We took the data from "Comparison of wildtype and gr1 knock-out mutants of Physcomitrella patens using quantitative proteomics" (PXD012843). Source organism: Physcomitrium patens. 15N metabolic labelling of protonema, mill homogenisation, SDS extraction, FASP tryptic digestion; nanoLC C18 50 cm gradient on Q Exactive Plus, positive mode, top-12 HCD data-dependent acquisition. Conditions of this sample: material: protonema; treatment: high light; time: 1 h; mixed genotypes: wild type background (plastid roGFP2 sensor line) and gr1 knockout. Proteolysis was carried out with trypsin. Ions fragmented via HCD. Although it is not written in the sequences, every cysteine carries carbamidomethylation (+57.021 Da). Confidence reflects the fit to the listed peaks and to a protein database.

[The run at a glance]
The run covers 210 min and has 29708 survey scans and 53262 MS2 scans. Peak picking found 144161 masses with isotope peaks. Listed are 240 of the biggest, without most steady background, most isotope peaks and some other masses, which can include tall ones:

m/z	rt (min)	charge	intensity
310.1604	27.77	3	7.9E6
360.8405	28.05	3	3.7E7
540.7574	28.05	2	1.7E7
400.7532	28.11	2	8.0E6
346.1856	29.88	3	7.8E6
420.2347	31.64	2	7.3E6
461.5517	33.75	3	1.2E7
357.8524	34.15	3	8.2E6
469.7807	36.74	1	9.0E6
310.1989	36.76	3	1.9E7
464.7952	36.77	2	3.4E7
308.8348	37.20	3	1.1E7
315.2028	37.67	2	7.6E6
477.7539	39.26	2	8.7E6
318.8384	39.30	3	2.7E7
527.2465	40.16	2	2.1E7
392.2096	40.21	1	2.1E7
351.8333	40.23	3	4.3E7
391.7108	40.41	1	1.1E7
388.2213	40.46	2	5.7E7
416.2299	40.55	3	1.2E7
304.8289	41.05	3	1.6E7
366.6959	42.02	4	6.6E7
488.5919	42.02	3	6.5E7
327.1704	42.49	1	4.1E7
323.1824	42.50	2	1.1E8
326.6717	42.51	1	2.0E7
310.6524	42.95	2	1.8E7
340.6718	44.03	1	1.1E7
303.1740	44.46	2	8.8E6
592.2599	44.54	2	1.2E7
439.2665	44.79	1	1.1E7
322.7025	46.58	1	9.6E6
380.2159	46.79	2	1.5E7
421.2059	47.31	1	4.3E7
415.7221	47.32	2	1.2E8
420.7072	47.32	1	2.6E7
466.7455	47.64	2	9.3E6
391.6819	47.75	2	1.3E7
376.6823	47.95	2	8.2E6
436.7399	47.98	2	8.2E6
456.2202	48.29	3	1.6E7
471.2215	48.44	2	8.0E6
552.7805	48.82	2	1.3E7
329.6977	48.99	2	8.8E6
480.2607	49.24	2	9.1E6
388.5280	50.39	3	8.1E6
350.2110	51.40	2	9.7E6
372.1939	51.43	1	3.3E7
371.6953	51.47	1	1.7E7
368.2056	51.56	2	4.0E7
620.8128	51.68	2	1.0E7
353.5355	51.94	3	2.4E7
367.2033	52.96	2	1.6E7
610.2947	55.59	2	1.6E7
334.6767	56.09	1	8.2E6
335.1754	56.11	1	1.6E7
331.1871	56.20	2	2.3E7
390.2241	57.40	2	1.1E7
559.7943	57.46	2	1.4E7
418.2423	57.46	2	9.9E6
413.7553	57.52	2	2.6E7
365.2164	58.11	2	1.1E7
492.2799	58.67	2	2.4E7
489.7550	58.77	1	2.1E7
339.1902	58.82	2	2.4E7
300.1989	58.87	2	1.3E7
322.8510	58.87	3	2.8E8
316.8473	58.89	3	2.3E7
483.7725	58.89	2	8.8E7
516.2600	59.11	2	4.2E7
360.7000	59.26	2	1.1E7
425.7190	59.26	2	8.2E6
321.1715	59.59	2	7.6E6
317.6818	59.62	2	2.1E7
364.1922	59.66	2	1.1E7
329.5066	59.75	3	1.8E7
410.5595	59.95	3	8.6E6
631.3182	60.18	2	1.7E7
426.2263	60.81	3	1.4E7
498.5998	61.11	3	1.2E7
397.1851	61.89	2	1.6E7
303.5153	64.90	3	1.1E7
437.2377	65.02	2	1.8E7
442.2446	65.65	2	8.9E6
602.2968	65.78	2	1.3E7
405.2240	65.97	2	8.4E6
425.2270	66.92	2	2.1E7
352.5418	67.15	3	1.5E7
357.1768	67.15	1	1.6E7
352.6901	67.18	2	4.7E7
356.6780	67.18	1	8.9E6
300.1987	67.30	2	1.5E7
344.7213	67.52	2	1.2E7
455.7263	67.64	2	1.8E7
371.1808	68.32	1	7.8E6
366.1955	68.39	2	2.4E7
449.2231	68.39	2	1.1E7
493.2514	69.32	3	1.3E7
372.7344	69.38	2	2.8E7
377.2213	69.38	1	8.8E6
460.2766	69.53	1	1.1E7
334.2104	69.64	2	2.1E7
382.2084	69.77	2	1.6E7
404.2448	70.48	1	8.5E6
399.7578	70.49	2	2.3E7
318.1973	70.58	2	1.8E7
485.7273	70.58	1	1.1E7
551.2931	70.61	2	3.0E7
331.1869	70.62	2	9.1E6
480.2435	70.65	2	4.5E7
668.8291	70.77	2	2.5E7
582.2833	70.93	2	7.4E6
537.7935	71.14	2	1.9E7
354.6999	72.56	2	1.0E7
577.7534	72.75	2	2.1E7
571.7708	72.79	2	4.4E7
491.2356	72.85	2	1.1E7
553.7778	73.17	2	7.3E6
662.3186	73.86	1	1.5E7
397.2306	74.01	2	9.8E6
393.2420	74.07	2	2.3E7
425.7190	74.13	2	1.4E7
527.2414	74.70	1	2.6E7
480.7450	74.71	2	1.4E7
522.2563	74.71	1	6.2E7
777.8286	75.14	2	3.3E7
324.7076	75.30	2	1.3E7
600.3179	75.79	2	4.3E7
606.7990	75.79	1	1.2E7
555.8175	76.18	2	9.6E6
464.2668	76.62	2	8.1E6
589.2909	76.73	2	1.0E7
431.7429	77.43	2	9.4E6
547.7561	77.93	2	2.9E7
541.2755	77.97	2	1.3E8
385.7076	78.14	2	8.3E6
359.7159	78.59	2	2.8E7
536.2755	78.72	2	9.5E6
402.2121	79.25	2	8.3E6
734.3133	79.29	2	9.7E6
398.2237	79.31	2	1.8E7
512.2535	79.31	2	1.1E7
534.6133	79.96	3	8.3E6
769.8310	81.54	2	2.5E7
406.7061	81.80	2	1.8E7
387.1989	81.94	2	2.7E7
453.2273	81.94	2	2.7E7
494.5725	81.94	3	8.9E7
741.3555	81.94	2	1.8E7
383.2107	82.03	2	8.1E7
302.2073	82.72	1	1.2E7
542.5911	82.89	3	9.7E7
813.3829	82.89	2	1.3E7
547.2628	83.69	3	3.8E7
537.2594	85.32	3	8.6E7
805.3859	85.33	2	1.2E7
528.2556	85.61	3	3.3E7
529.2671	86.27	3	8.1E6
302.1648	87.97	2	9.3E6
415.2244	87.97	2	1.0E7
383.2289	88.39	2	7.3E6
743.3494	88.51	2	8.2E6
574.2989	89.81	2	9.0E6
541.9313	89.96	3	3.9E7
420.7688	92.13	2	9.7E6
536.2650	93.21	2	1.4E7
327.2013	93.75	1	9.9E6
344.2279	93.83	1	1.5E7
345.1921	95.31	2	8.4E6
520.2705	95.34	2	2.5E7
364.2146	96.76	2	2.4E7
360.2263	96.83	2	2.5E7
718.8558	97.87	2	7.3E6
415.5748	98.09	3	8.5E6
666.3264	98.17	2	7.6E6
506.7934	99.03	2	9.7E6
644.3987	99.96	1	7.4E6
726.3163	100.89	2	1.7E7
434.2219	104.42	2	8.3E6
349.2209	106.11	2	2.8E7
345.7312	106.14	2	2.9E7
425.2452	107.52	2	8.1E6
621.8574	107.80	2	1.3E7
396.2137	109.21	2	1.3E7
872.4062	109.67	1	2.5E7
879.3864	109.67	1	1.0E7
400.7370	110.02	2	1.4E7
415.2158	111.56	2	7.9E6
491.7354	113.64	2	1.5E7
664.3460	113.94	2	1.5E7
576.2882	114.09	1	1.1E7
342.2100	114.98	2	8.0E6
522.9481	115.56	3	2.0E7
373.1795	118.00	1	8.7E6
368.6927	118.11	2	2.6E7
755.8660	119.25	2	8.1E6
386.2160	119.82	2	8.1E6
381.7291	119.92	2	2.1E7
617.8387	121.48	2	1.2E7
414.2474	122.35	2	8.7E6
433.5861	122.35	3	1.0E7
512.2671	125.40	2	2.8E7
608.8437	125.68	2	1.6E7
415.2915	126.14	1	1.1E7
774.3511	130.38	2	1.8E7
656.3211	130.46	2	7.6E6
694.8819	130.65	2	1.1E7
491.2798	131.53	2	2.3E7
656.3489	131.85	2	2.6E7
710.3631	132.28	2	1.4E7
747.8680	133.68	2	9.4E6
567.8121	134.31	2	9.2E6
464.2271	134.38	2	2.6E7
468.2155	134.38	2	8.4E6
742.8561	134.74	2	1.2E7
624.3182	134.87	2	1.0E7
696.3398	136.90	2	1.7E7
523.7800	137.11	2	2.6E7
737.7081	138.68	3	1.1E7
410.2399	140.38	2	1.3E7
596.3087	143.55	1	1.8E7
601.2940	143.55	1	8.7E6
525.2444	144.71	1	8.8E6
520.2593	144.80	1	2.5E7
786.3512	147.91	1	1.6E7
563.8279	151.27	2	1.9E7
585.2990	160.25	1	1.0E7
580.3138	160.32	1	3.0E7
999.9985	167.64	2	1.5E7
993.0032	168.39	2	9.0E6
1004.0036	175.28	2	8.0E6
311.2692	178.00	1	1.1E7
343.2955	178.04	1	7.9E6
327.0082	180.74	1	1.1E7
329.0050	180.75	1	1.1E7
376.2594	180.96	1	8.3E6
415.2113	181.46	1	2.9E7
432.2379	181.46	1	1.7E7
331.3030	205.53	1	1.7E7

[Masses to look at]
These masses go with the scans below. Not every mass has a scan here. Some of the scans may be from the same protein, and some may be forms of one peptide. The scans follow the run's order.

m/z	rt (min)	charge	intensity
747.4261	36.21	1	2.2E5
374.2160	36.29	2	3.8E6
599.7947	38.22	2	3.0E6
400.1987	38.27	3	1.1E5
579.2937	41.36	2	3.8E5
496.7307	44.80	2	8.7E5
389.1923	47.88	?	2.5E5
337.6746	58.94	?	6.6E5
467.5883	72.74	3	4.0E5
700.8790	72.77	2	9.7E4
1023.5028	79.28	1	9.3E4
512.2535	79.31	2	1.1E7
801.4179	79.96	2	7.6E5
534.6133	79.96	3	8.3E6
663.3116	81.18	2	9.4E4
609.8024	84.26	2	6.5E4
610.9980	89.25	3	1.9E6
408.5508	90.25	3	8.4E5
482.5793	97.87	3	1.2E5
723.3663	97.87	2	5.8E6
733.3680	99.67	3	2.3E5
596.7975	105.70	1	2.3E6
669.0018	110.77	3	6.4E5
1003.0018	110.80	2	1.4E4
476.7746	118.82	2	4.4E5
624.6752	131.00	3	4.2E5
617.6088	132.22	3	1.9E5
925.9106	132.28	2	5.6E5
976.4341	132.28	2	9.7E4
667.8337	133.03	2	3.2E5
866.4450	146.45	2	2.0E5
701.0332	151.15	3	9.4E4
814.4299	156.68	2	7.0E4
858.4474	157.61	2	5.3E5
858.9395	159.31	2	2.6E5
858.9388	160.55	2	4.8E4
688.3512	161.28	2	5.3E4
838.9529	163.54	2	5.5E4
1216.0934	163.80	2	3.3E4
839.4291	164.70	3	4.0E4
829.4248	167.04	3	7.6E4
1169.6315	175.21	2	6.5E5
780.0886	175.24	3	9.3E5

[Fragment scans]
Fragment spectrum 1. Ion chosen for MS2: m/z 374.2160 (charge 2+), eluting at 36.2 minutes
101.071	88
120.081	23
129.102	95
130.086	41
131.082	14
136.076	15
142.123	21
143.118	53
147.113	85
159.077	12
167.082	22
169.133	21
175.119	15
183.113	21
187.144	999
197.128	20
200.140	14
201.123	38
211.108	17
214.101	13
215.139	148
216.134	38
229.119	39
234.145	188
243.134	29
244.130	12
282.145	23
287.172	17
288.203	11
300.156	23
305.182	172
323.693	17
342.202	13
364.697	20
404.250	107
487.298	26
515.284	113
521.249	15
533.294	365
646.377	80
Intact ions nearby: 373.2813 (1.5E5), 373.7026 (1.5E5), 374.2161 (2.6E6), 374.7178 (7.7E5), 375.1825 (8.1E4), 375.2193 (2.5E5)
Annotation:
* 147.11 = y1
* 234.15 = y2
* 305.18 = y3
* 404.25 = y4
* 533.29 = y5
* 646.38 = y6
* 323.69 = y6(2+)
* 215.14 = b2
* 129.10 = y1-H2O
* 130.09 = y1-NH3
* 216.13 = y2-H2O
* 287.17 = y3-H2O
* 515.28 = y5-H2O
* 197.13 = b2-H2O
* 187.14 = a2
* 131.08 = internal AS-CO
* 159.08 = internal AS
* 201.12 = internal EV-CO
* 211.11 = internal EV-H2O
* 229.12 = internal EV
* 243.13 = internal LE
* 282.15 = internal EVA-H2O
* 300.16 = internal EVA
* 342.20 = internal LEV
Top hit: TLEVASK
P(correct): 98%

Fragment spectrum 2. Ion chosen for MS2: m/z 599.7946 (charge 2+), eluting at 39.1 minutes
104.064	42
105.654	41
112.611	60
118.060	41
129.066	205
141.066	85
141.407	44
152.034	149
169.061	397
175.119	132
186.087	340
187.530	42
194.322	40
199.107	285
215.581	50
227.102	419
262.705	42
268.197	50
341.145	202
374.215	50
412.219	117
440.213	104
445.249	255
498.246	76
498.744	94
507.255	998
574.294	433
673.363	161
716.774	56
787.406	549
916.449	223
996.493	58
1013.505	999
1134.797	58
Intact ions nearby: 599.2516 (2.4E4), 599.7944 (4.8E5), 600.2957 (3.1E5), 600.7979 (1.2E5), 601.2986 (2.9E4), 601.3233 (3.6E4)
Annotation:
* 175.12 = y1
* 374.22 = y3
* 445.25 = y4
* 574.29 = y5
* 673.36 = y6
* 787.41 = y7
* 916.45 = y8
* 1013.51 = y9
* 507.26 = y9(2+)
* 186.09 = b2
* 498.25 = y9-H2O(2+)
* 498.74 = y9-NH3(2+)
* 169.06 = b2-NH3
* 199.11 = internal PE-CO
* 227.10 = internal PE
* 341.15 = internal PEN
* 440.21 = internal PENV
Top hit: GQPENVEAAQR
P(correct): 99%

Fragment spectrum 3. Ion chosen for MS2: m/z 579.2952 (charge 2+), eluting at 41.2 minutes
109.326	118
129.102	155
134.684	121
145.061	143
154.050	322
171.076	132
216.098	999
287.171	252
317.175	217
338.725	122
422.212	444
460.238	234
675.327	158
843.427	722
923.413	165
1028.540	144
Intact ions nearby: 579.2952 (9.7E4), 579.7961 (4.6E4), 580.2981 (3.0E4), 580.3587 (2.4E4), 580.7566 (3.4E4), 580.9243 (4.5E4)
Annotation:
* 460.24 = y4
* 675.33 = y7
* 843.43 = y9
* 422.21 = y9(2+)
* 145.06 = b2
* 216.10 = b3
* 129.10 = y1-H2O
Top hit: SGAVPAGSAPSEK
P(correct): 90%

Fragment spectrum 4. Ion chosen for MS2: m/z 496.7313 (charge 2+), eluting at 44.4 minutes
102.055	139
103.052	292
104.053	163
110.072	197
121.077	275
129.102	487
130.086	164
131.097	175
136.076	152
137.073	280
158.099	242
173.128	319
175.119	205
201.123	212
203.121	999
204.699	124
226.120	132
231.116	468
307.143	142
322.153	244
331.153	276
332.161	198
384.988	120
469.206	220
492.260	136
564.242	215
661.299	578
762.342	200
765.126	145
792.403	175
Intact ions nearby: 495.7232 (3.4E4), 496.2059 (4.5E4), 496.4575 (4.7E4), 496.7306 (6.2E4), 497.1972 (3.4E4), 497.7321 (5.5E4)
Annotation:
* 307.14 = y2
* 564.24 = y5
* 661.30 = y6
* 331.15 = y6(2+)
* 762.34 = y7
* 231.12 = b2
* 332.16 = b3
* 129.10 = y1-H2O
* 130.09 = y1-NH3
* 322.15 = y6-H2O(2+)
* 203.12 = a2
* 173.13 = internal VT-CO
* 201.12 = internal VT
* 226.12 = internal PGA
* 102.06 = imm(E)
* 104.05 = imm(M)
Top hit: MVTPGAECK
P(correct): 98%

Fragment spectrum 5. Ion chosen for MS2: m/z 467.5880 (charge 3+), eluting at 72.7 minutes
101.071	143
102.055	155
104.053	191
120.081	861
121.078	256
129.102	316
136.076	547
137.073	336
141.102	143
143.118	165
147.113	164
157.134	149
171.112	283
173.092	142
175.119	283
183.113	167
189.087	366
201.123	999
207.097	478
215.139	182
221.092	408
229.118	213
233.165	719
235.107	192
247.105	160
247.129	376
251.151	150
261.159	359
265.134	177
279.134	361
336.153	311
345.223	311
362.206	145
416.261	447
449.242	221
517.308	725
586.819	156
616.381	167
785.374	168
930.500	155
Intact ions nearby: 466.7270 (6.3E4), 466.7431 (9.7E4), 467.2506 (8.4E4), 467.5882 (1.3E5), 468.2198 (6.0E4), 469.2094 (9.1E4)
Annotation:
* 175.12 = y1
* 345.22 = y3
* 416.26 = y4
* 517.31 = y5
* 616.38 = y6
* 930.50 = y9
* 586.82 = y11(2+)
* 229.12 = b2
* 785.37 = b7
* 201.12 = a2
* 101.07 = imm(Q)
* 102.06 = imm(E)
Top hit: DINKGEQVTAGLR
P(correct): 99%

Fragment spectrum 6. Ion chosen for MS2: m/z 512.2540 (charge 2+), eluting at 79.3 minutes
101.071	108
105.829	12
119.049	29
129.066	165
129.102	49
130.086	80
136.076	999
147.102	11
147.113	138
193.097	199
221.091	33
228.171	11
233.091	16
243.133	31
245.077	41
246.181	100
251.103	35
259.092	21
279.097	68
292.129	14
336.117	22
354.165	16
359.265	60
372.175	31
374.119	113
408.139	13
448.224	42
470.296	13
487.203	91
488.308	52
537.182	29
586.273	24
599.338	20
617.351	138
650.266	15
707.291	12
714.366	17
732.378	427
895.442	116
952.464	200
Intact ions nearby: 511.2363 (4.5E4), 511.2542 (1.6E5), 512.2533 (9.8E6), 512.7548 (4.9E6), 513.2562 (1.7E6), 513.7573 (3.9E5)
Annotation:
* 147.11 = y1
* 246.18 = y2
* 359.27 = y3
* 488.31 = y4
* 617.35 = y5
* 732.38 = y6
* 895.44 = y7
* 448.22 = y7(2+)
* 952.46 = y8
* 129.07 = b2
* 292.13 = b3
* 129.10 = y1-H2O
* 130.09 = y1-NH3
* 228.17 = y2-H2O
* 470.30 = y4-H2O
* 599.34 = y5-H2O
* 714.37 = y6-H2O
* 101.07 = a2
* 193.10 = internal GY-CO
* 221.09 = internal GY
* 243.13 = internal EL
* 245.08 = internal DE
* 251.10 = internal YD-CO
* 259.09 = internal EE
* 279.10 = internal YD
* 336.12 = internal GYD
* 354.17 = internal EEL-H2O
* 372.18 = internal EEL
* 374.12 = internal DEE
* 408.14 = internal YDE
* 487.20 = internal DEEL
* 537.18 = internal YDEE
* 136.08 = imm(Y)
Top hit: AGYDEELVK
P(correct): 99%

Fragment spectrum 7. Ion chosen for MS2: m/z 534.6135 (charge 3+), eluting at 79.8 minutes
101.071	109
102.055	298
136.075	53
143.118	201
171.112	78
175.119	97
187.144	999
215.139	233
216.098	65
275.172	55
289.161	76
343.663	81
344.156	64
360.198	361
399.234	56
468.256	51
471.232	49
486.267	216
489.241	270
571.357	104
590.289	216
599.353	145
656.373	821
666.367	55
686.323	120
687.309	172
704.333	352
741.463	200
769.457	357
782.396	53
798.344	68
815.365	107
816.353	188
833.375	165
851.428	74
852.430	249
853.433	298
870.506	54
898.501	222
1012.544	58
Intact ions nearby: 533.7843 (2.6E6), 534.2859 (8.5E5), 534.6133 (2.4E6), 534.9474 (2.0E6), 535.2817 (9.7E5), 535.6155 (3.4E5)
Annotation:
* 175.12 = y1
* 289.16 = y2
* 360.20 = y3
* 489.24 = y4
* 590.29 = y5
* 704.33 = y6
* 833.38 = y7
* 399.23 = b3
* 486.27 = b4
* 599.35 = b5
* 656.37 = b6
* 769.46 = b7
* 898.50 = b8
* 1012.54 = b9
* 471.23 = y4-H2O
* 686.32 = y6-H2O
* 687.31 = y6-NH3
* 343.66 = y6-H2O(2+)
* 344.16 = y6-NH3(2+)
* 815.37 = y7-H2O
* 816.35 = y7-NH3
* 468.26 = b4-H2O
* 571.36 = a5
* 741.46 = a7
* 870.51 = a8
* 143.12 = internal IG-CO
* 171.11 = internal IG
* 216.10 = internal NT
* 102.06 = imm(E)
Top hit: RLESIGLENTEANR
P(correct): 99%

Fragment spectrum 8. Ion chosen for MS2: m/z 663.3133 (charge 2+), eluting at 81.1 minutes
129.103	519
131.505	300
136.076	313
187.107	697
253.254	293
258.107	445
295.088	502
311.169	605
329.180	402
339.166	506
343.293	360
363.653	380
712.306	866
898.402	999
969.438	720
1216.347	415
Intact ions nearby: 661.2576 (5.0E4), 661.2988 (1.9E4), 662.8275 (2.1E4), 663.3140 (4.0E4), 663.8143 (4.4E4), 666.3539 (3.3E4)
Annotation:
* 187.11 = y2
* 898.40 = y8
* 969.44 = y9
* 258.11 = b3
* 339.17 = b4-H2O
* 712.31 = internal PDRPMD
Top hit: EAGVAPDRPMDPA
P(correct): 90%

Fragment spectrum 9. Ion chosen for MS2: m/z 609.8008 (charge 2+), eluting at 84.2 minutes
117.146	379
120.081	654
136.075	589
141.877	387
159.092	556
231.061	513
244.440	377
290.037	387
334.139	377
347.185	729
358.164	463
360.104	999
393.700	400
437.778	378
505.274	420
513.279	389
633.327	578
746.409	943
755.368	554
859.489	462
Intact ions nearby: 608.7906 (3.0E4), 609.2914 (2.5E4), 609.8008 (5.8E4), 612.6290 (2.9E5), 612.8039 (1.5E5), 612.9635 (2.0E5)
Annotation:
* 505.27 = y4
* 633.33 = y5
* 746.41 = y6
* 859.49 = y7
* 231.06 = b2
* 360.10 = b3
Top hit: DDELLQTQTR
P(correct): 99%

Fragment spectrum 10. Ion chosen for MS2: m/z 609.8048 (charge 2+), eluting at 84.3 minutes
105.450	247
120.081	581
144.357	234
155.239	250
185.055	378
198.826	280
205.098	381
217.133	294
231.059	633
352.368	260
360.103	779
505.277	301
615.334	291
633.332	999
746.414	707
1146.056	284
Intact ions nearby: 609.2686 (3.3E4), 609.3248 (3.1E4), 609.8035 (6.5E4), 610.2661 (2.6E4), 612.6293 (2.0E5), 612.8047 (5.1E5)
Same precursor as scan 9 and at about the same time. Shared peaks include that scan's b2, b3, y4, y5 and y6.
Annotation:
* 505.28 = y4
* 633.33 = y5
* 746.41 = y6
* 231.06 = b2
* 360.10 = b3
Top hit: DDELLQTQTR
P(correct): 99%

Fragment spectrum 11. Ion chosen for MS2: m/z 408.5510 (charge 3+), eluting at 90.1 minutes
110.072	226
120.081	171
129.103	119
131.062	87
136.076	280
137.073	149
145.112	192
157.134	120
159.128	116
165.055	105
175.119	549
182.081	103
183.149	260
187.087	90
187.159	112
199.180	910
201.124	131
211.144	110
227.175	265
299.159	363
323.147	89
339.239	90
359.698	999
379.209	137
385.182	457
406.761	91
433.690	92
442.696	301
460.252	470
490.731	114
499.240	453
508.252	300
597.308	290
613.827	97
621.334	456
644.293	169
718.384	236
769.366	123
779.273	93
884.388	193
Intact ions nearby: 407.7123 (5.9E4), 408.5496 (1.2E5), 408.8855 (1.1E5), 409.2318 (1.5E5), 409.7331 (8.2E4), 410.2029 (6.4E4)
Annotation:
* 175.12 = y1
* 460.25 = y4
* 597.31 = y5
* 299.16 = y5(2+)
* 769.37 = y7
* 385.18 = y7(2+)
* 884.39 = y8
* 442.70 = y8(2+)
* 499.24 = y9(2+)
* 227.18 = b2
* 433.69 = y8-H2O(2+)
* 490.73 = y9-NH3(2+)
* 199.18 = a2
* 110.07 = imm(H)
Top hit: ILLDGDHGIDR
P(correct): 99%

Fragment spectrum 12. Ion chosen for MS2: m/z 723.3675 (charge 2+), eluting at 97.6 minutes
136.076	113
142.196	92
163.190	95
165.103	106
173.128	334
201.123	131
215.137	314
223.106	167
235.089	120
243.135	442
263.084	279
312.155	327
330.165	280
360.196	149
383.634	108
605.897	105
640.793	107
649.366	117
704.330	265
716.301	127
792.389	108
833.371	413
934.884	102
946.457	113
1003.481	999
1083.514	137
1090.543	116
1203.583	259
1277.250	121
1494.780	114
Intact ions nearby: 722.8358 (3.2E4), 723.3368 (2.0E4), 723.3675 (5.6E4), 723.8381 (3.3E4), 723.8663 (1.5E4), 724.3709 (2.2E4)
Compared with scan 7, the neutral mass is about 156.10 Da lighter. Recurring here: scan 7's y3, y6 and y7. Moved by the same mass: scan 7's b3 to 243.14 (b2 here), b4 to 330.17 (b3 here).
Annotation:
* 360.20 = y3
* 704.33 = y6
* 833.37 = y7
* 946.46 = y8
* 1003.48 = y9
* 1203.58 = y11
* 243.14 = b2
* 330.17 = b3
* 312.16 = b3-H2O
* 215.14 = a2
* 173.13 = internal SI-CO
* 201.12 = internal SI
Top hit: LESIGLENTEANR
P(correct): 99%

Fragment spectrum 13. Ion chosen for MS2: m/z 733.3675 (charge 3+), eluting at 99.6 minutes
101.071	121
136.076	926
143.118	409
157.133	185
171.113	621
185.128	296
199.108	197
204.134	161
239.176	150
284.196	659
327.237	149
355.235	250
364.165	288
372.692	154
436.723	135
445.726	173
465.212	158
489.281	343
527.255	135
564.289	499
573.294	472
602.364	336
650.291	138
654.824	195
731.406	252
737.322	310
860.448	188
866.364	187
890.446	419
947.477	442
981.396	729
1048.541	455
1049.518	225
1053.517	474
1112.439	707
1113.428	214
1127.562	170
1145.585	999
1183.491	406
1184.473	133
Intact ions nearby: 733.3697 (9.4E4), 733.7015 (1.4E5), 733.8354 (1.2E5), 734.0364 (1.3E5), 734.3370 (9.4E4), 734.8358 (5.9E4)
Annotation:
* 489.28 = y4
* 602.36 = y5
* 731.41 = y6
* 860.45 = y7
* 947.48 = y8
* 1048.54 = y9
* 1145.59 = y10
* 573.29 = y10(2+)
* 654.82 = y11(2+)
* 171.11 = b2
* 564.29 = b5
* 890.45 = b8
* 445.73 = b8(2+)
* 1053.52 = b9
* 527.26 = b9(2+)
* 1127.56 = y10-H2O
* 372.69 = b7-H2O(2+)
* 436.72 = b8-H2O(2+)
* 143.12 = a2
* 199.11 = internal PT
* 101.07 = imm(Q)
* 136.08 = imm(Y)
Top hit: LGQHQPTQYPTSEELSINR
P(correct): 99%
Probable second peptide in the scan: GILAMDESNATCGK/2 at m/z 733.83, with y2 204.13, b3 284.20, b4 355.24, y3 364.17, y4 465.21, y6 650.29, y7 737.32, y8 866.36, y9 981.40, y10 1112.44

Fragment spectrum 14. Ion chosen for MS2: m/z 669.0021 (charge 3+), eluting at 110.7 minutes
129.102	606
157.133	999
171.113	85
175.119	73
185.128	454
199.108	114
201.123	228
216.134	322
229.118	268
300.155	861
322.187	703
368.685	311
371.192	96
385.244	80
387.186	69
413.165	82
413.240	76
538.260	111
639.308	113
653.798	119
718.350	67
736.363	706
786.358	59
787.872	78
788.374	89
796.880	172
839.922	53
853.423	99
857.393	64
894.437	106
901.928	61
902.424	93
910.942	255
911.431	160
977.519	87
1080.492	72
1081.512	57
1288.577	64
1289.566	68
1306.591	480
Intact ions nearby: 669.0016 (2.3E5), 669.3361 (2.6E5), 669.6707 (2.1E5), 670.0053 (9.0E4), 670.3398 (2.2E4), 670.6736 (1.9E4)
Annotation:
* 175.12 = y1
* 322.19 = y2
* 538.26 = y4
* 639.31 = y5
* 736.36 = y6
* 368.69 = y6(2+)
* 894.44 = y8
* 1080.49 = y10
* 1306.59 = y12
* 653.80 = y12(2+)
* 796.88 = y15(2+)
* 853.42 = y16(2+)
* 910.94 = y17(2+)
* 185.13 = b2
* 300.16 = b3
* 413.24 = b4
* 718.35 = y6-H2O
* 1288.58 = y12-H2O
* 1289.57 = y12-NH3
* 787.87 = y15-H2O(2+)
* 788.37 = y15-NH3(2+)
* 901.93 = y17-H2O(2+)
* 902.42 = y17-NH3(2+)
* 157.13 = a2
* 385.24 = a4
* 171.11 = internal TP-CO
* 199.11 = internal TP
* 201.12 = internal LD-CO
* 216.13 = internal SK
* 229.12 = internal LD
* 387.19 = internal DLAS
* 413.17 = internal PEGE
Top hit: ALDLASKPEGEGTPTTDFR
P(correct): 99%

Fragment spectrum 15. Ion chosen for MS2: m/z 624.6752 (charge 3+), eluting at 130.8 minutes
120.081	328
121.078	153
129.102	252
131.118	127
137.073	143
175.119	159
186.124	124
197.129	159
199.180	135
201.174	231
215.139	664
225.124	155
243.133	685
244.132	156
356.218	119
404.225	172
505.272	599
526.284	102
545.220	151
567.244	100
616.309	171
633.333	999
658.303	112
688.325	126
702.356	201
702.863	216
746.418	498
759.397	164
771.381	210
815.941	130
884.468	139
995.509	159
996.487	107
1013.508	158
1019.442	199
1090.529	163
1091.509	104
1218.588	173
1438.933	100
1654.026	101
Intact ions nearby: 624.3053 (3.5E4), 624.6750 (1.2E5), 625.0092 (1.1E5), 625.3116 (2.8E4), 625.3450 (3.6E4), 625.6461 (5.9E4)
Compared with scan 10, this peptide measures about 653.41 Da heavier. Recurring here: that scan's y4, y5 and y6. Shifted by that mass: scan 10's b2 to 884.47 (b8 here), b3 to 1013.51 (b9 here).
Annotation:
* 175.12 = y1
* 404.23 = y3
* 505.27 = y4
* 633.33 = y5
* 746.42 = y6
* 1218.59 = y10
* 702.36 = y12(2+)
* 243.13 = b2
* 356.22 = b3
* 884.47 = b8
* 1013.51 = b9
* 244.13 = y4-H2O(2+)
* 616.31 = y5-NH3
* 225.12 = b2-H2O
* 995.51 = b9-H2O
* 996.49 = b9-NH3
* 215.14 = a2
* 186.12 = internal GK
* 702.86 = y12(2+) isotope
Top hit: ELLIGKDDELLQTQTR
P(correct): 99%

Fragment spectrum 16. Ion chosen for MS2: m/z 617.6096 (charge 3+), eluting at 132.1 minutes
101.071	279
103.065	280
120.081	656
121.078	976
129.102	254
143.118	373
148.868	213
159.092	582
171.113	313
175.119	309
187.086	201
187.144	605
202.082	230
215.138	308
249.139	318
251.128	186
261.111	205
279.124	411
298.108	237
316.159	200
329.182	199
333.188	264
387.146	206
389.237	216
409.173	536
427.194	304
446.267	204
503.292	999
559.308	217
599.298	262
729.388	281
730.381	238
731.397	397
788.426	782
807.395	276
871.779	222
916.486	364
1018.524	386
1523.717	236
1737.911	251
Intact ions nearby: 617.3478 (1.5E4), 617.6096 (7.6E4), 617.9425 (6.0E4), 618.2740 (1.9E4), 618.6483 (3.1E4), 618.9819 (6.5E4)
Annotation:
* 175.12 = y1
* 333.19 = y3
* 446.27 = y4
* 503.29 = y5
* 731.40 = y7
* 788.43 = y8
* 916.49 = y9
* 316.16 = y3-NH3
* 329.18 = internal GLAS
* 101.07 = imm(Q)
* 159.09 = imm(W)
Top hit: GSNNESWCQGLDGLASR
P(correct): 90%

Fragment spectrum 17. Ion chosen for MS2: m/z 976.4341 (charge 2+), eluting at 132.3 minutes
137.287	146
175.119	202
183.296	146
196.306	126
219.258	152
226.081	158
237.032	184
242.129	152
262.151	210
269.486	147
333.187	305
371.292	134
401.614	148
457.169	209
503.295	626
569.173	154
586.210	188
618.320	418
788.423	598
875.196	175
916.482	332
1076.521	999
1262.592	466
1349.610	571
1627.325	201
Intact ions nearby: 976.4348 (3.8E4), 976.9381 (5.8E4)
Compared with scan 16, the neutral mass is about 101.05 Da heavier. Recurring here: scan 16's y1, y3, y5, y8 and y9.
Annotation:
* 175.12 = y1
* 262.15 = y2
* 333.19 = y3
* 503.30 = y5
* 618.32 = y6
* 788.42 = y8
* 916.48 = y9
* 1076.52 = y10
* 1262.59 = y11
* 1349.61 = y12
* 457.17 = b5-NH3
* 586.21 = b6-NH3
Top hit: TGSNNESWCQGLDGLASR
P(correct): 99%

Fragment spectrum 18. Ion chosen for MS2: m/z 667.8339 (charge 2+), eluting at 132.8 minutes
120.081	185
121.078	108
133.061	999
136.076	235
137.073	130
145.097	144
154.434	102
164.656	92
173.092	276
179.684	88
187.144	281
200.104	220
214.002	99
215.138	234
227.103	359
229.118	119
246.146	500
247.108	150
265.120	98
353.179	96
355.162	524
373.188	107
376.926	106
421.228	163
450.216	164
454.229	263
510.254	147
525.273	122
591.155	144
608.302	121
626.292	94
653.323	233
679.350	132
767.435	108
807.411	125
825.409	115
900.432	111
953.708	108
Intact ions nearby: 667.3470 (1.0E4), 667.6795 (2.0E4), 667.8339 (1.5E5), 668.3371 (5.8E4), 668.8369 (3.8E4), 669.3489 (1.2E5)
Annotation:
* 133.06 = y1
* 246.15 = y2
* 510.25 = y4
* 173.09 = b2
* 825.41 = b8
* 229.12 = y2-NH3
* 608.30 = b6-H2O
* 145.10 = a2
* 355.16 = internal PEQ
* 454.23 = internal PEQV
* 653.32 = internal PEQVAQ
* 136.08 = imm(Y)
Top hit: ATPEQVAQYTLN
P(correct): 80%

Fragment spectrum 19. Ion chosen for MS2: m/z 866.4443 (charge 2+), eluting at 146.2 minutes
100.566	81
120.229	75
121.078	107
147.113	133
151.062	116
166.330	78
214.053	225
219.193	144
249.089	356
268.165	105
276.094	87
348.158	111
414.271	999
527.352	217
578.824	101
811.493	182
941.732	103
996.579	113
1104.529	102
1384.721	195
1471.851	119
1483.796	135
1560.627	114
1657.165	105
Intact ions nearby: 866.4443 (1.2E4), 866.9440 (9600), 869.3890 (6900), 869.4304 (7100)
Annotation:
* 147.11 = y1
* 414.27 = y4
* 527.35 = y5
* 811.49 = y8
* 996.58 = y10
* 1384.72 = y13
* 1483.80 = y14
* 249.09 = b2
* 348.16 = b3
* 268.17 = internal LPG
Top hit: TM(ox)VDCLNANGILPGIK
P(correct): 45%
Also possible: TM(ox)VDCLNANGIIPGIK 45%

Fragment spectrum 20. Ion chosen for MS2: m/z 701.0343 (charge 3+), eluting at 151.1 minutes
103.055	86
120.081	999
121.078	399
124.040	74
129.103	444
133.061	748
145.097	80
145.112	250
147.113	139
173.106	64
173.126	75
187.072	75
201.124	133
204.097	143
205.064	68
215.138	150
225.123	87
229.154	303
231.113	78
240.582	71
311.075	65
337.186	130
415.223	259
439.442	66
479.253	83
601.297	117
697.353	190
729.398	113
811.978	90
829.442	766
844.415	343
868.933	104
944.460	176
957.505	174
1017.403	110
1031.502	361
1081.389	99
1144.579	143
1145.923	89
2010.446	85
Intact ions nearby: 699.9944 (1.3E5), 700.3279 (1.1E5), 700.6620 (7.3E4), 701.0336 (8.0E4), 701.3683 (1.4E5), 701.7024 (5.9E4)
Annotation:
* 147.11 = y1
* 829.44 = y8
* 415.22 = y8(2+)
* 944.46 = y9
* 1031.50 = y10
* 1144.58 = y11
* 697.35 = b6
* 844.42 = b7
* 957.51 = b8
* 479.25 = b8(2+)
* 129.10 = y1-H2O
* 201.12 = a2
* 601.30 = internal PENFL
* 120.08 = imm(F)
Top hit: DLKPENFLLSDPSENAALK
P(correct): 90%

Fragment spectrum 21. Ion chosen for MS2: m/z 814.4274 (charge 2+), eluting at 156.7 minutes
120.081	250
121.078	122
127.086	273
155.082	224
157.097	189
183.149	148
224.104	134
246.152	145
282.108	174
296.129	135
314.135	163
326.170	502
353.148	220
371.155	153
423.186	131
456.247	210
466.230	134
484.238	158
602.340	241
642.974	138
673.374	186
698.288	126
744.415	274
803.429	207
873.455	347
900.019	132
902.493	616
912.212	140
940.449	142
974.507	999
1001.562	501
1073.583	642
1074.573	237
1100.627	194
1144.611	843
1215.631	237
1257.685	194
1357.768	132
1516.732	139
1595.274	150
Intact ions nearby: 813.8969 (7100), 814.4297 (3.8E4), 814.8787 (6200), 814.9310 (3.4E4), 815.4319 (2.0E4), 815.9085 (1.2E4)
Annotation:
* 246.15 = y2
* 602.34 = y5
* 673.37 = y6
* 744.42 = y7
* 873.46 = y8
* 974.51 = y9
* 1073.58 = y10
* 1144.61 = y11
* 1257.69 = y12
* 155.08 = b2
* 371.16 = b4
* 484.24 = b5
* 224.10 = b3-H2O
* 353.15 = b4-H2O
* 466.23 = b5-H2O
* 127.09 = a2
* 456.25 = a5
* 314.14 = internal PSE
Top hit: GPSELAVTEAAWGLAR
P(correct): 99%

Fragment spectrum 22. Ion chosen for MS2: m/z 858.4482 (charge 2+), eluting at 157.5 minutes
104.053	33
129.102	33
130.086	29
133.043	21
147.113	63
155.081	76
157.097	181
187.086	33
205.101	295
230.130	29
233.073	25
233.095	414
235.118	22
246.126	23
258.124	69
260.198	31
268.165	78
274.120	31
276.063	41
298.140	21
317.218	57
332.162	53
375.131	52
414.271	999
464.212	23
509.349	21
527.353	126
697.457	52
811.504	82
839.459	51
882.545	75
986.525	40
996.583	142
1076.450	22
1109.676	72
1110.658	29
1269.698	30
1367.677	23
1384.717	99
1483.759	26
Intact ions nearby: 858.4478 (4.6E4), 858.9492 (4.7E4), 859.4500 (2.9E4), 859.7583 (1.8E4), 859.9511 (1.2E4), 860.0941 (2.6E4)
Annotation:
* 147.11 = y1
* 260.20 = y2
* 317.22 = y3
* 414.27 = y4
* 527.35 = y5
* 697.46 = y7
* 811.50 = y8
* 882.55 = y9
* 996.58 = y10
* 1109.68 = y11
* 1269.70 = y12
* 1384.72 = y13
* 233.10 = b2
* 332.16 = b3
* 1076.45 = b10
* 129.10 = y1-H2O
* 130.09 = y1-NH3
* 205.10 = a2
* 155.08 = internal PG
* 246.13 = internal CL-CO
* 268.17 = internal LPG
* 274.12 = internal CL
* 276.06 = internal DC
* 375.13 = internal VDC
* 104.05 = imm(M)
* 133.04 = imm(C(cam))
Top hit: TMVDCLNANGILPGIK
P(correct): 50%
Also possible: TMVDCLNANGIIPGIK 50%

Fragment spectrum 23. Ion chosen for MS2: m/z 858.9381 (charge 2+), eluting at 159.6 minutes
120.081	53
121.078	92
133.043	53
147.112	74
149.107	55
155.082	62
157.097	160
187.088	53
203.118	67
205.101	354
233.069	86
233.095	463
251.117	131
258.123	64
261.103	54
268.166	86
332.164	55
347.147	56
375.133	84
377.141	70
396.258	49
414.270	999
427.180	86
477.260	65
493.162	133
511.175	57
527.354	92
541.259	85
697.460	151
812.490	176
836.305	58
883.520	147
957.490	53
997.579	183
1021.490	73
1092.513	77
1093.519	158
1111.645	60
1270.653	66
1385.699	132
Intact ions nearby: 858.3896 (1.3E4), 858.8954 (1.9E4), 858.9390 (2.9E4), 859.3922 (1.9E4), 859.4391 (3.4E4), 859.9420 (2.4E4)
Annotation:
* 147.11 = y1
* 414.27 = y4
* 527.35 = y5
* 697.46 = y7
* 812.49 = y8
* 883.52 = y9
* 1385.70 = y13
* 233.10 = b2
* 332.16 = b3
* 396.26 = y4-H2O
* 205.10 = a2
* 155.08 = internal PG
* 268.17 = internal LPG
* 375.13 = internal VDC
* 133.04 = imm(C(cam))
Top hit: TMVDCLNAN(deam)GILPGIK
P(correct): 50%
Also possible: TMVDCLNAN(deam)GIIPGIK 50%

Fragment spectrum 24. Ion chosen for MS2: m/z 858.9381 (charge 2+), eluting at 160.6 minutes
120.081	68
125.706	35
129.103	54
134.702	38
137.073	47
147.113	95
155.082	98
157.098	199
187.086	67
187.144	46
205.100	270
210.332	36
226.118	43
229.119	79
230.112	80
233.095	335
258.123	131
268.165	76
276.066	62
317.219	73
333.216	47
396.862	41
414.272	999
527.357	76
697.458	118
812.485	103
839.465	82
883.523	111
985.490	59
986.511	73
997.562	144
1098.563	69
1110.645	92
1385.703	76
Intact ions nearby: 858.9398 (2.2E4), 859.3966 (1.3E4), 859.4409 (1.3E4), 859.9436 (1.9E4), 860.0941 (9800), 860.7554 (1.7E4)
Annotation:
* 147.11 = y1
* 317.22 = y3
* 414.27 = y4
* 527.36 = y5
* 697.46 = y7
* 812.49 = y8
* 883.52 = y9
* 997.56 = y10
* 1110.65 = y11
* 1385.70 = y13
* 233.10 = b2
* 129.10 = y1-H2O
* 205.10 = a2
* 155.08 = internal PG
* 268.17 = internal LPG
* 276.07 = internal DC
Top hit: TMVDCLNAN(deam)GILPGIK
P(correct): 50%
Also possible: TMVDCLNAN(deam)GIIPGIK 50%

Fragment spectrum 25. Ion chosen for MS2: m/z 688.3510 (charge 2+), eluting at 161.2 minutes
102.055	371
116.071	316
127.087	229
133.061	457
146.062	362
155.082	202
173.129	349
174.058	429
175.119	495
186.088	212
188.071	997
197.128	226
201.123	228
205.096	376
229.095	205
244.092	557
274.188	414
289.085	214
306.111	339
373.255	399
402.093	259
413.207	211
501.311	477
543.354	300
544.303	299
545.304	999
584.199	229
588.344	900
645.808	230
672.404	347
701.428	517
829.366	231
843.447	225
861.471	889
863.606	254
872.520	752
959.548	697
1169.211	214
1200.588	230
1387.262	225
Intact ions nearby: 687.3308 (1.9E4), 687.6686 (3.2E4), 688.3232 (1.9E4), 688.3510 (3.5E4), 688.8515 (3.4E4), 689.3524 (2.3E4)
Annotation:
* 175.12 = y1
* 274.19 = y2
* 373.26 = y3
* 672.40 = y6
* 872.52 = y8
* 959.55 = y9
* 544.30 = y10(2+)
* 174.06 = b1
* 289.09 = b2
* 146.06 = a1
* 102.06 = imm(E)
Top hit: (ac)-MDQSSLEAVVVR
P(correct): 99%

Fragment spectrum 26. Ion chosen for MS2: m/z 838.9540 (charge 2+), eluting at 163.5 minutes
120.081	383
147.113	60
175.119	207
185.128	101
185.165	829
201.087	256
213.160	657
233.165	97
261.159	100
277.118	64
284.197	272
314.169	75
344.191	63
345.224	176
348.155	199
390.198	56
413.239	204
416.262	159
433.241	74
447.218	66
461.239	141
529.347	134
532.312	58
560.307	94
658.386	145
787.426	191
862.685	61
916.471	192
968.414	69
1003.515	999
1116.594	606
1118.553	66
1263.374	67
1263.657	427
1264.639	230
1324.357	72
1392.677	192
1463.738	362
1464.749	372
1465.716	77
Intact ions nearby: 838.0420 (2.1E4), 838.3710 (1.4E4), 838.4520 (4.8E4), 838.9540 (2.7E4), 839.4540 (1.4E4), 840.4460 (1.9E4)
Annotation:
* 175.12 = y1
* 345.22 = y3
* 416.26 = y4
* 529.35 = y5
* 658.39 = y6
* 787.43 = y7
* 916.47 = y8
* 1003.52 = y9
* 1116.59 = y10
* 1263.66 = y11
* 1463.74 = y13
* 213.16 = b2
* 284.20 = b3
* 413.24 = b4
* 560.31 = b5
* 185.17 = a2
* 532.31 = a5
* 185.13 = internal IA
* 201.09 = internal AE
* 233.17 = internal FL-CO
* 261.16 = internal FL
* 277.12 = internal EF
* 314.17 = internal IAE
* 348.16 = internal AEF
* 461.24 = internal IAEF
* 120.08 = imm(F)
* 1464.75 = y13 isotope
Top hit: VIAEFLSEEEIAGLR picked at isotope +1
P(correct): 99%

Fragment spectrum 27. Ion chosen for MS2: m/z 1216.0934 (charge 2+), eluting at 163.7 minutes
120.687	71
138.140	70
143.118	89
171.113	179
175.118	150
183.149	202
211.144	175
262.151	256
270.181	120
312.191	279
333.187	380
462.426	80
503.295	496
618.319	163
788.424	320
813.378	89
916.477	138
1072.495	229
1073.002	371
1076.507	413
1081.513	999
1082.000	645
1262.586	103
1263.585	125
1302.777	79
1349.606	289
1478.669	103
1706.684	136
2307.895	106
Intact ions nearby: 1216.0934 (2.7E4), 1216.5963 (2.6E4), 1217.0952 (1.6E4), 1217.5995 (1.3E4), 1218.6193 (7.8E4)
Against scan 17, the neutral mass is about 479.32 Da heavier. The peaks in common include that scan's y3, y5, y6, y8, y9, y10, y11 and y12.
Annotation:
* 175.12 = y1
* 262.15 = y2
* 333.19 = y3
* 503.30 = y5
* 618.32 = y6
* 788.42 = y8
* 916.48 = y9
* 1076.51 = y10
* 1262.59 = y11
* 1349.61 = y12
* 1478.67 = y13
* 1081.51 = y20(2+)
* 171.11 = b2
* 270.18 = b3
* 1072.50 = y20-H2O(2+)
* 1073.00 = y20-NH3(2+)
* 143.12 = a2
* 183.15 = internal PL-CO
* 211.14 = internal PL
* 312.19 = internal PLT
* 1263.59 = y11 isotope
Top hit: GLVPLTGSNNESWCQGLDGLASR
P(correct): 99%

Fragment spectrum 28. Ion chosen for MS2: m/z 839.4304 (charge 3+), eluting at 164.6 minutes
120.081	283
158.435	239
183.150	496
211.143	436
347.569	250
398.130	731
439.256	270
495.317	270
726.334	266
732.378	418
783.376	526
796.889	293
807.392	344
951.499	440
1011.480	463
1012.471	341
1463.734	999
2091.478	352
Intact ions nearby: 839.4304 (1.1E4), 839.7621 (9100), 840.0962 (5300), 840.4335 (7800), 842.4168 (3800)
Annotation:
* 783.38 = y7
* 1011.48 = y9
* 1463.73 = y13
* 732.38 = y13(2+)
* 796.89 = y14(2+)
* 951.50 = y17(2+)
* 398.13 = b4-NH3
* 807.39 = b8-H2O
* 183.15 = internal PI-CO
* 211.14 = internal PI
* 439.26 = internal PIVE
Top hit: QDNGLSPIVEPEILLDGEHGIDR
P(correct): 60%

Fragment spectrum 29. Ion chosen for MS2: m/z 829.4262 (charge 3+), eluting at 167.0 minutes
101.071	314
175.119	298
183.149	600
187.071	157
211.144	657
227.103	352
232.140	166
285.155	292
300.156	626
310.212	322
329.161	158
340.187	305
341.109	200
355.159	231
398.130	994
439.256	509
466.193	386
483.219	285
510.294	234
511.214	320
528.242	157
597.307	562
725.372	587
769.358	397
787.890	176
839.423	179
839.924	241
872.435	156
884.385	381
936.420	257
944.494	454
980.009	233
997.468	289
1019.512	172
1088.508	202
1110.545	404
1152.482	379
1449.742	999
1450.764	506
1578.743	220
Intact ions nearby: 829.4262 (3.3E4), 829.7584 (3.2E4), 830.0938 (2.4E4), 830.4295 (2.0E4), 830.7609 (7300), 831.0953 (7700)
Relative to scan 11, the neutral mass is about 1262.63 Da heavier. Shared peaks include that scan's y1, y5, y7 and y8.
Annotation:
* 175.12 = y1
* 597.31 = y5
* 769.36 = y7
* 884.39 = y8
* 997.47 = y9
* 1110.55 = y10
* 1449.74 = y13
* 725.37 = y13(2+)
* 839.42 = y15(2+)
* 944.49 = y17(2+)
* 980.01 = y18(2+)
* 528.24 = b5
* 341.11 = b3-NH3
* 398.13 = b4-NH3
* 511.21 = b5-NH3
* 1019.51 = b10-H2O
* 101.07 = a1
* 183.15 = internal PI-CO
* 211.14 = internal PI
* 227.10 = internal EP
* 285.16 = internal NGL
* 310.21 = internal PIV
* 340.19 = internal PEI
* 439.26 = internal PIVE
* 839.92 = y15(2+) isotope
Top hit: QDNGLAPIVEPEILLDGDHGIDR
P(correct): 90%

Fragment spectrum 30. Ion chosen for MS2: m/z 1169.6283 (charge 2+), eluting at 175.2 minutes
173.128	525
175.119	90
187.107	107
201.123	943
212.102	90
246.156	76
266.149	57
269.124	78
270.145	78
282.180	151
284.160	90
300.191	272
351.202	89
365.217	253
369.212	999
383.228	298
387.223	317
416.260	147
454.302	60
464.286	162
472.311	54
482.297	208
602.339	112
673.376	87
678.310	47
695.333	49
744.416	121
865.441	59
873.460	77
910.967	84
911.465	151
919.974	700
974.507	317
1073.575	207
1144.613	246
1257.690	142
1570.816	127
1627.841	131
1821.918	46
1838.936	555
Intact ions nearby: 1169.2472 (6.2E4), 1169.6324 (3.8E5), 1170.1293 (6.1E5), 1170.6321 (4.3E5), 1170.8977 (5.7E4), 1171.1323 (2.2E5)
Against scan 21, this peptide measures about 710.40 Da heavier. Shared peaks include that scan's y5, y6, y7, y8, y9, y10, y11 and y12.
Annotation:
* 175.12 = y1
* 246.16 = y2
* 416.26 = y4
* 602.34 = y5
* 673.38 = y6
* 744.42 = y7
* 873.46 = y8
* 974.51 = y9
* 1073.58 = y10
* 1144.61 = y11
* 1257.69 = y12
* 1570.82 = y15
* 1627.84 = y16
* 1838.94 = y18
* 919.97 = y18(2+)
* 201.12 = b2
* 300.19 = b3
* 387.22 = b4
* 1821.92 = y18-NH3
* 910.97 = y18-H2O(2+)
* 911.47 = y18-NH3(2+)
* 282.18 = b3-H2O
* 369.21 = b4-H2O
* 482.30 = b5-H2O
* 173.13 = a2
* 187.11 = internal VS
* 212.10 = internal PN
* 269.12 = internal PNG
Top hit: TVVSIPNGPSELAVTEAAWGLAR
P(correct): 99%

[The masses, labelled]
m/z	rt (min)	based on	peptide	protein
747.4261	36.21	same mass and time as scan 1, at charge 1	TLEVASK	Fructose-bisphosphate aldolase (A0A2K1IRE6)
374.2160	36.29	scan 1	TLEVASK	Fructose-bisphosphate aldolase (A0A2K1IRE6)
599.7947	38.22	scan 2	GQPENVEAAQR	Fructose-bisphosphate aldolase (A0A2K1IRE6)
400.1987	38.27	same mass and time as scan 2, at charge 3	GQPENVEAAQR	Fructose-bisphosphate aldolase (A0A2K1IRE6)
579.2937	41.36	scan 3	SGAVPAGSAPSEK	Adenylyl cyclase-associated protein (A9T3S4)
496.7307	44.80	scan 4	MVTPGAECK	Fructose-bisphosphate aldolase (A0A2K1IRE6)
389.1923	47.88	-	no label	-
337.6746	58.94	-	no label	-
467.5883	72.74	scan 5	DINKGEQVTAGLR	Adenylyl cyclase-associated protein (A9T3S4)
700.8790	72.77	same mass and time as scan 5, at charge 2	DINKGEQVTAGLR	Adenylyl cyclase-associated protein (A9T3S4)
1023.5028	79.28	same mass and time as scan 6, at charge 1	AGYDEELVK	Fructose-bisphosphate aldolase (A0A2K1IRE6)
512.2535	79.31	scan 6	AGYDEELVK	Fructose-bisphosphate aldolase (A0A2K1IRE6)
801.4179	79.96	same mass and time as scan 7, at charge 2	RLESIGLENTEANR	Fructose-bisphosphate aldolase (A0A2K1IRE6)
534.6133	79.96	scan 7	RLESIGLENTEANR	Fructose-bisphosphate aldolase (A0A2K1IRE6)
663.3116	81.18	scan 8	EAGVAPDRPMDPA	non-specific serine/threonine protein kinase (A0A7I4CJY4)
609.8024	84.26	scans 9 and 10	DDELLQTQTR	NAD(P)-binding domain-containing protein (A0A7I3ZT80)
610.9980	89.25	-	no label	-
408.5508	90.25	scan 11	ILLDGDHGIDR	Fructose-bisphosphate aldolase (A0A2K1IRE6)
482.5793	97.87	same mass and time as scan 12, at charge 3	LESIGLENTEANR	Fructose-bisphosphate aldolase (A0A2K1IRE6)
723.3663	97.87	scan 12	LESIGLENTEANR	Fructose-bisphosphate aldolase (A0A2K1IRE6)
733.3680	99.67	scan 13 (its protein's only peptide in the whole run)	LGQHQPTQYPTSEELSINR	Uncharacterized protein (A9RHX4) (rests on one peptide)
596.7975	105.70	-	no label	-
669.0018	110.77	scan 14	ALDLASKPEGEGTPTTDFR	NAD(P)-binding domain-containing protein (A0A7I3ZT80)
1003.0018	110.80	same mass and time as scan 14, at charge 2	ALDLASKPEGEGTPTTDFR	NAD(P)-binding domain-containing protein (A0A7I3ZT80)
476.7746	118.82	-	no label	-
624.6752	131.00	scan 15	ELLIGKDDELLQTQTR	NAD(P)-binding domain-containing protein (A0A7I3ZT80)
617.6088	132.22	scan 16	GSNNESWCQGLDGLASR	Fructose-bisphosphate aldolase (A0A2K1IRE6)
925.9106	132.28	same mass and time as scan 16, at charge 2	GSNNESWCQGLDGLASR	Fructose-bisphosphate aldolase (A0A2K1IRE6)
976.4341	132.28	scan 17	TGSNNESWCQGLDGLASR	Fructose-bisphosphate aldolase (A0A2K1IRE6)
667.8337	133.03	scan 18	ATPEQVAQYTLN (uncertain)	Fructose-bisphosphate aldolase (A0A2K1IRE6), if the peptide is right
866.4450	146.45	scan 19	TM(ox)VDCLNANGILPGIK (I or L uncertain)	Fructose-bisphosphate aldolase (A0A2K1IRE6)
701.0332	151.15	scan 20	DLKPENFLLSDPSENAALK	non-specific serine/threonine protein kinase (A0A7I4CJY4)
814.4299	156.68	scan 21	GPSELAVTEAAWGLAR	Fructose-bisphosphate aldolase (A0A2K1IRE6)
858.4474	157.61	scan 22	TMVDCLNANGILPGIK (I or L uncertain)	Fructose-bisphosphate aldolase (A0A2K1IRE6)
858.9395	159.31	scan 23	TMVDCLNAN(deam)GILPGIK (I or L uncertain)	Fructose-bisphosphate aldolase (A0A2K1IRE6)
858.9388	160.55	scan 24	TMVDCLNAN(deam)GILPGIK (I or L uncertain)	Fructose-bisphosphate aldolase (A0A2K1IRE6)
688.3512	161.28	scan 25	(ac)-MDQSSLEAVVVR	Adenylyl cyclase-associated protein (A9T3S4)
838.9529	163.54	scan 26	VIAEFLSEEEIAGLR picked at isotope +1	non-specific serine/threonine protein kinase (A0A7I4CJY4)
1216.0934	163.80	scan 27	GLVPLTGSNNESWCQGLDGLASR	Fructose-bisphosphate aldolase (A0A2K1IRE6)
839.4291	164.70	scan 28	QDNGLSPIVEPEILLDGEHGIDR (uncertain)	a variant or close relative of Fructose-bisphosphate aldolase (A0A2K1IRE6), if the peptide is right
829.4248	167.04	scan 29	QDNGLAPIVEPEILLDGDHGIDR	Fructose-bisphosphate aldolase (A0A2K1IRE6)
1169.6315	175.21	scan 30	TVVSIPNGPSELAVTEAAWGLAR	Fructose-bisphosphate aldolase (A0A2K1IRE6)
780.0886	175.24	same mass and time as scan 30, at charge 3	TVVSIPNGPSELAVTEAAWGLAR	Fructose-bisphosphate aldolase (A0A2K1IRE6)

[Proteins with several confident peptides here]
- Scans 1, 2, 4, 6, 7, 11, 12, 16, 17, 19, 21, 22, 23, 24, 27, 29 and 30: 14 peptides of Fructose-bisphosphate aldolase (LOC112274252, A0A2K1IRE6). These scans cover residues 44-52, 77-90, 126-141, 145-167, 183-205, 211-240, 265-273 and 346-356 of its 393 residues. Scans 18 and 28 may belong here too.
- Scans 3, 5 and 25: 3 peptides of Adenylyl cyclase-associated protein (LOC112281372, A9T3S4). These scans cover residues 1-12, 300-312 and 327-339 of its 512 residues.
- Scans 8, 20 and 26: 3 peptides of non-specific serine/threonine protein kinase (LOC112275869, A0A7I4CJY4). These scans cover residues 153-171, 289-301 and 322-336 of its 570 residues.
- Scans 9, 10, 14 and 15: 3 peptides of NAD(P)-binding domain-containing protein (LOC112291703, A0A7I3ZT80). These scans cover residues 323-338 and 362-380 of its 390 residues.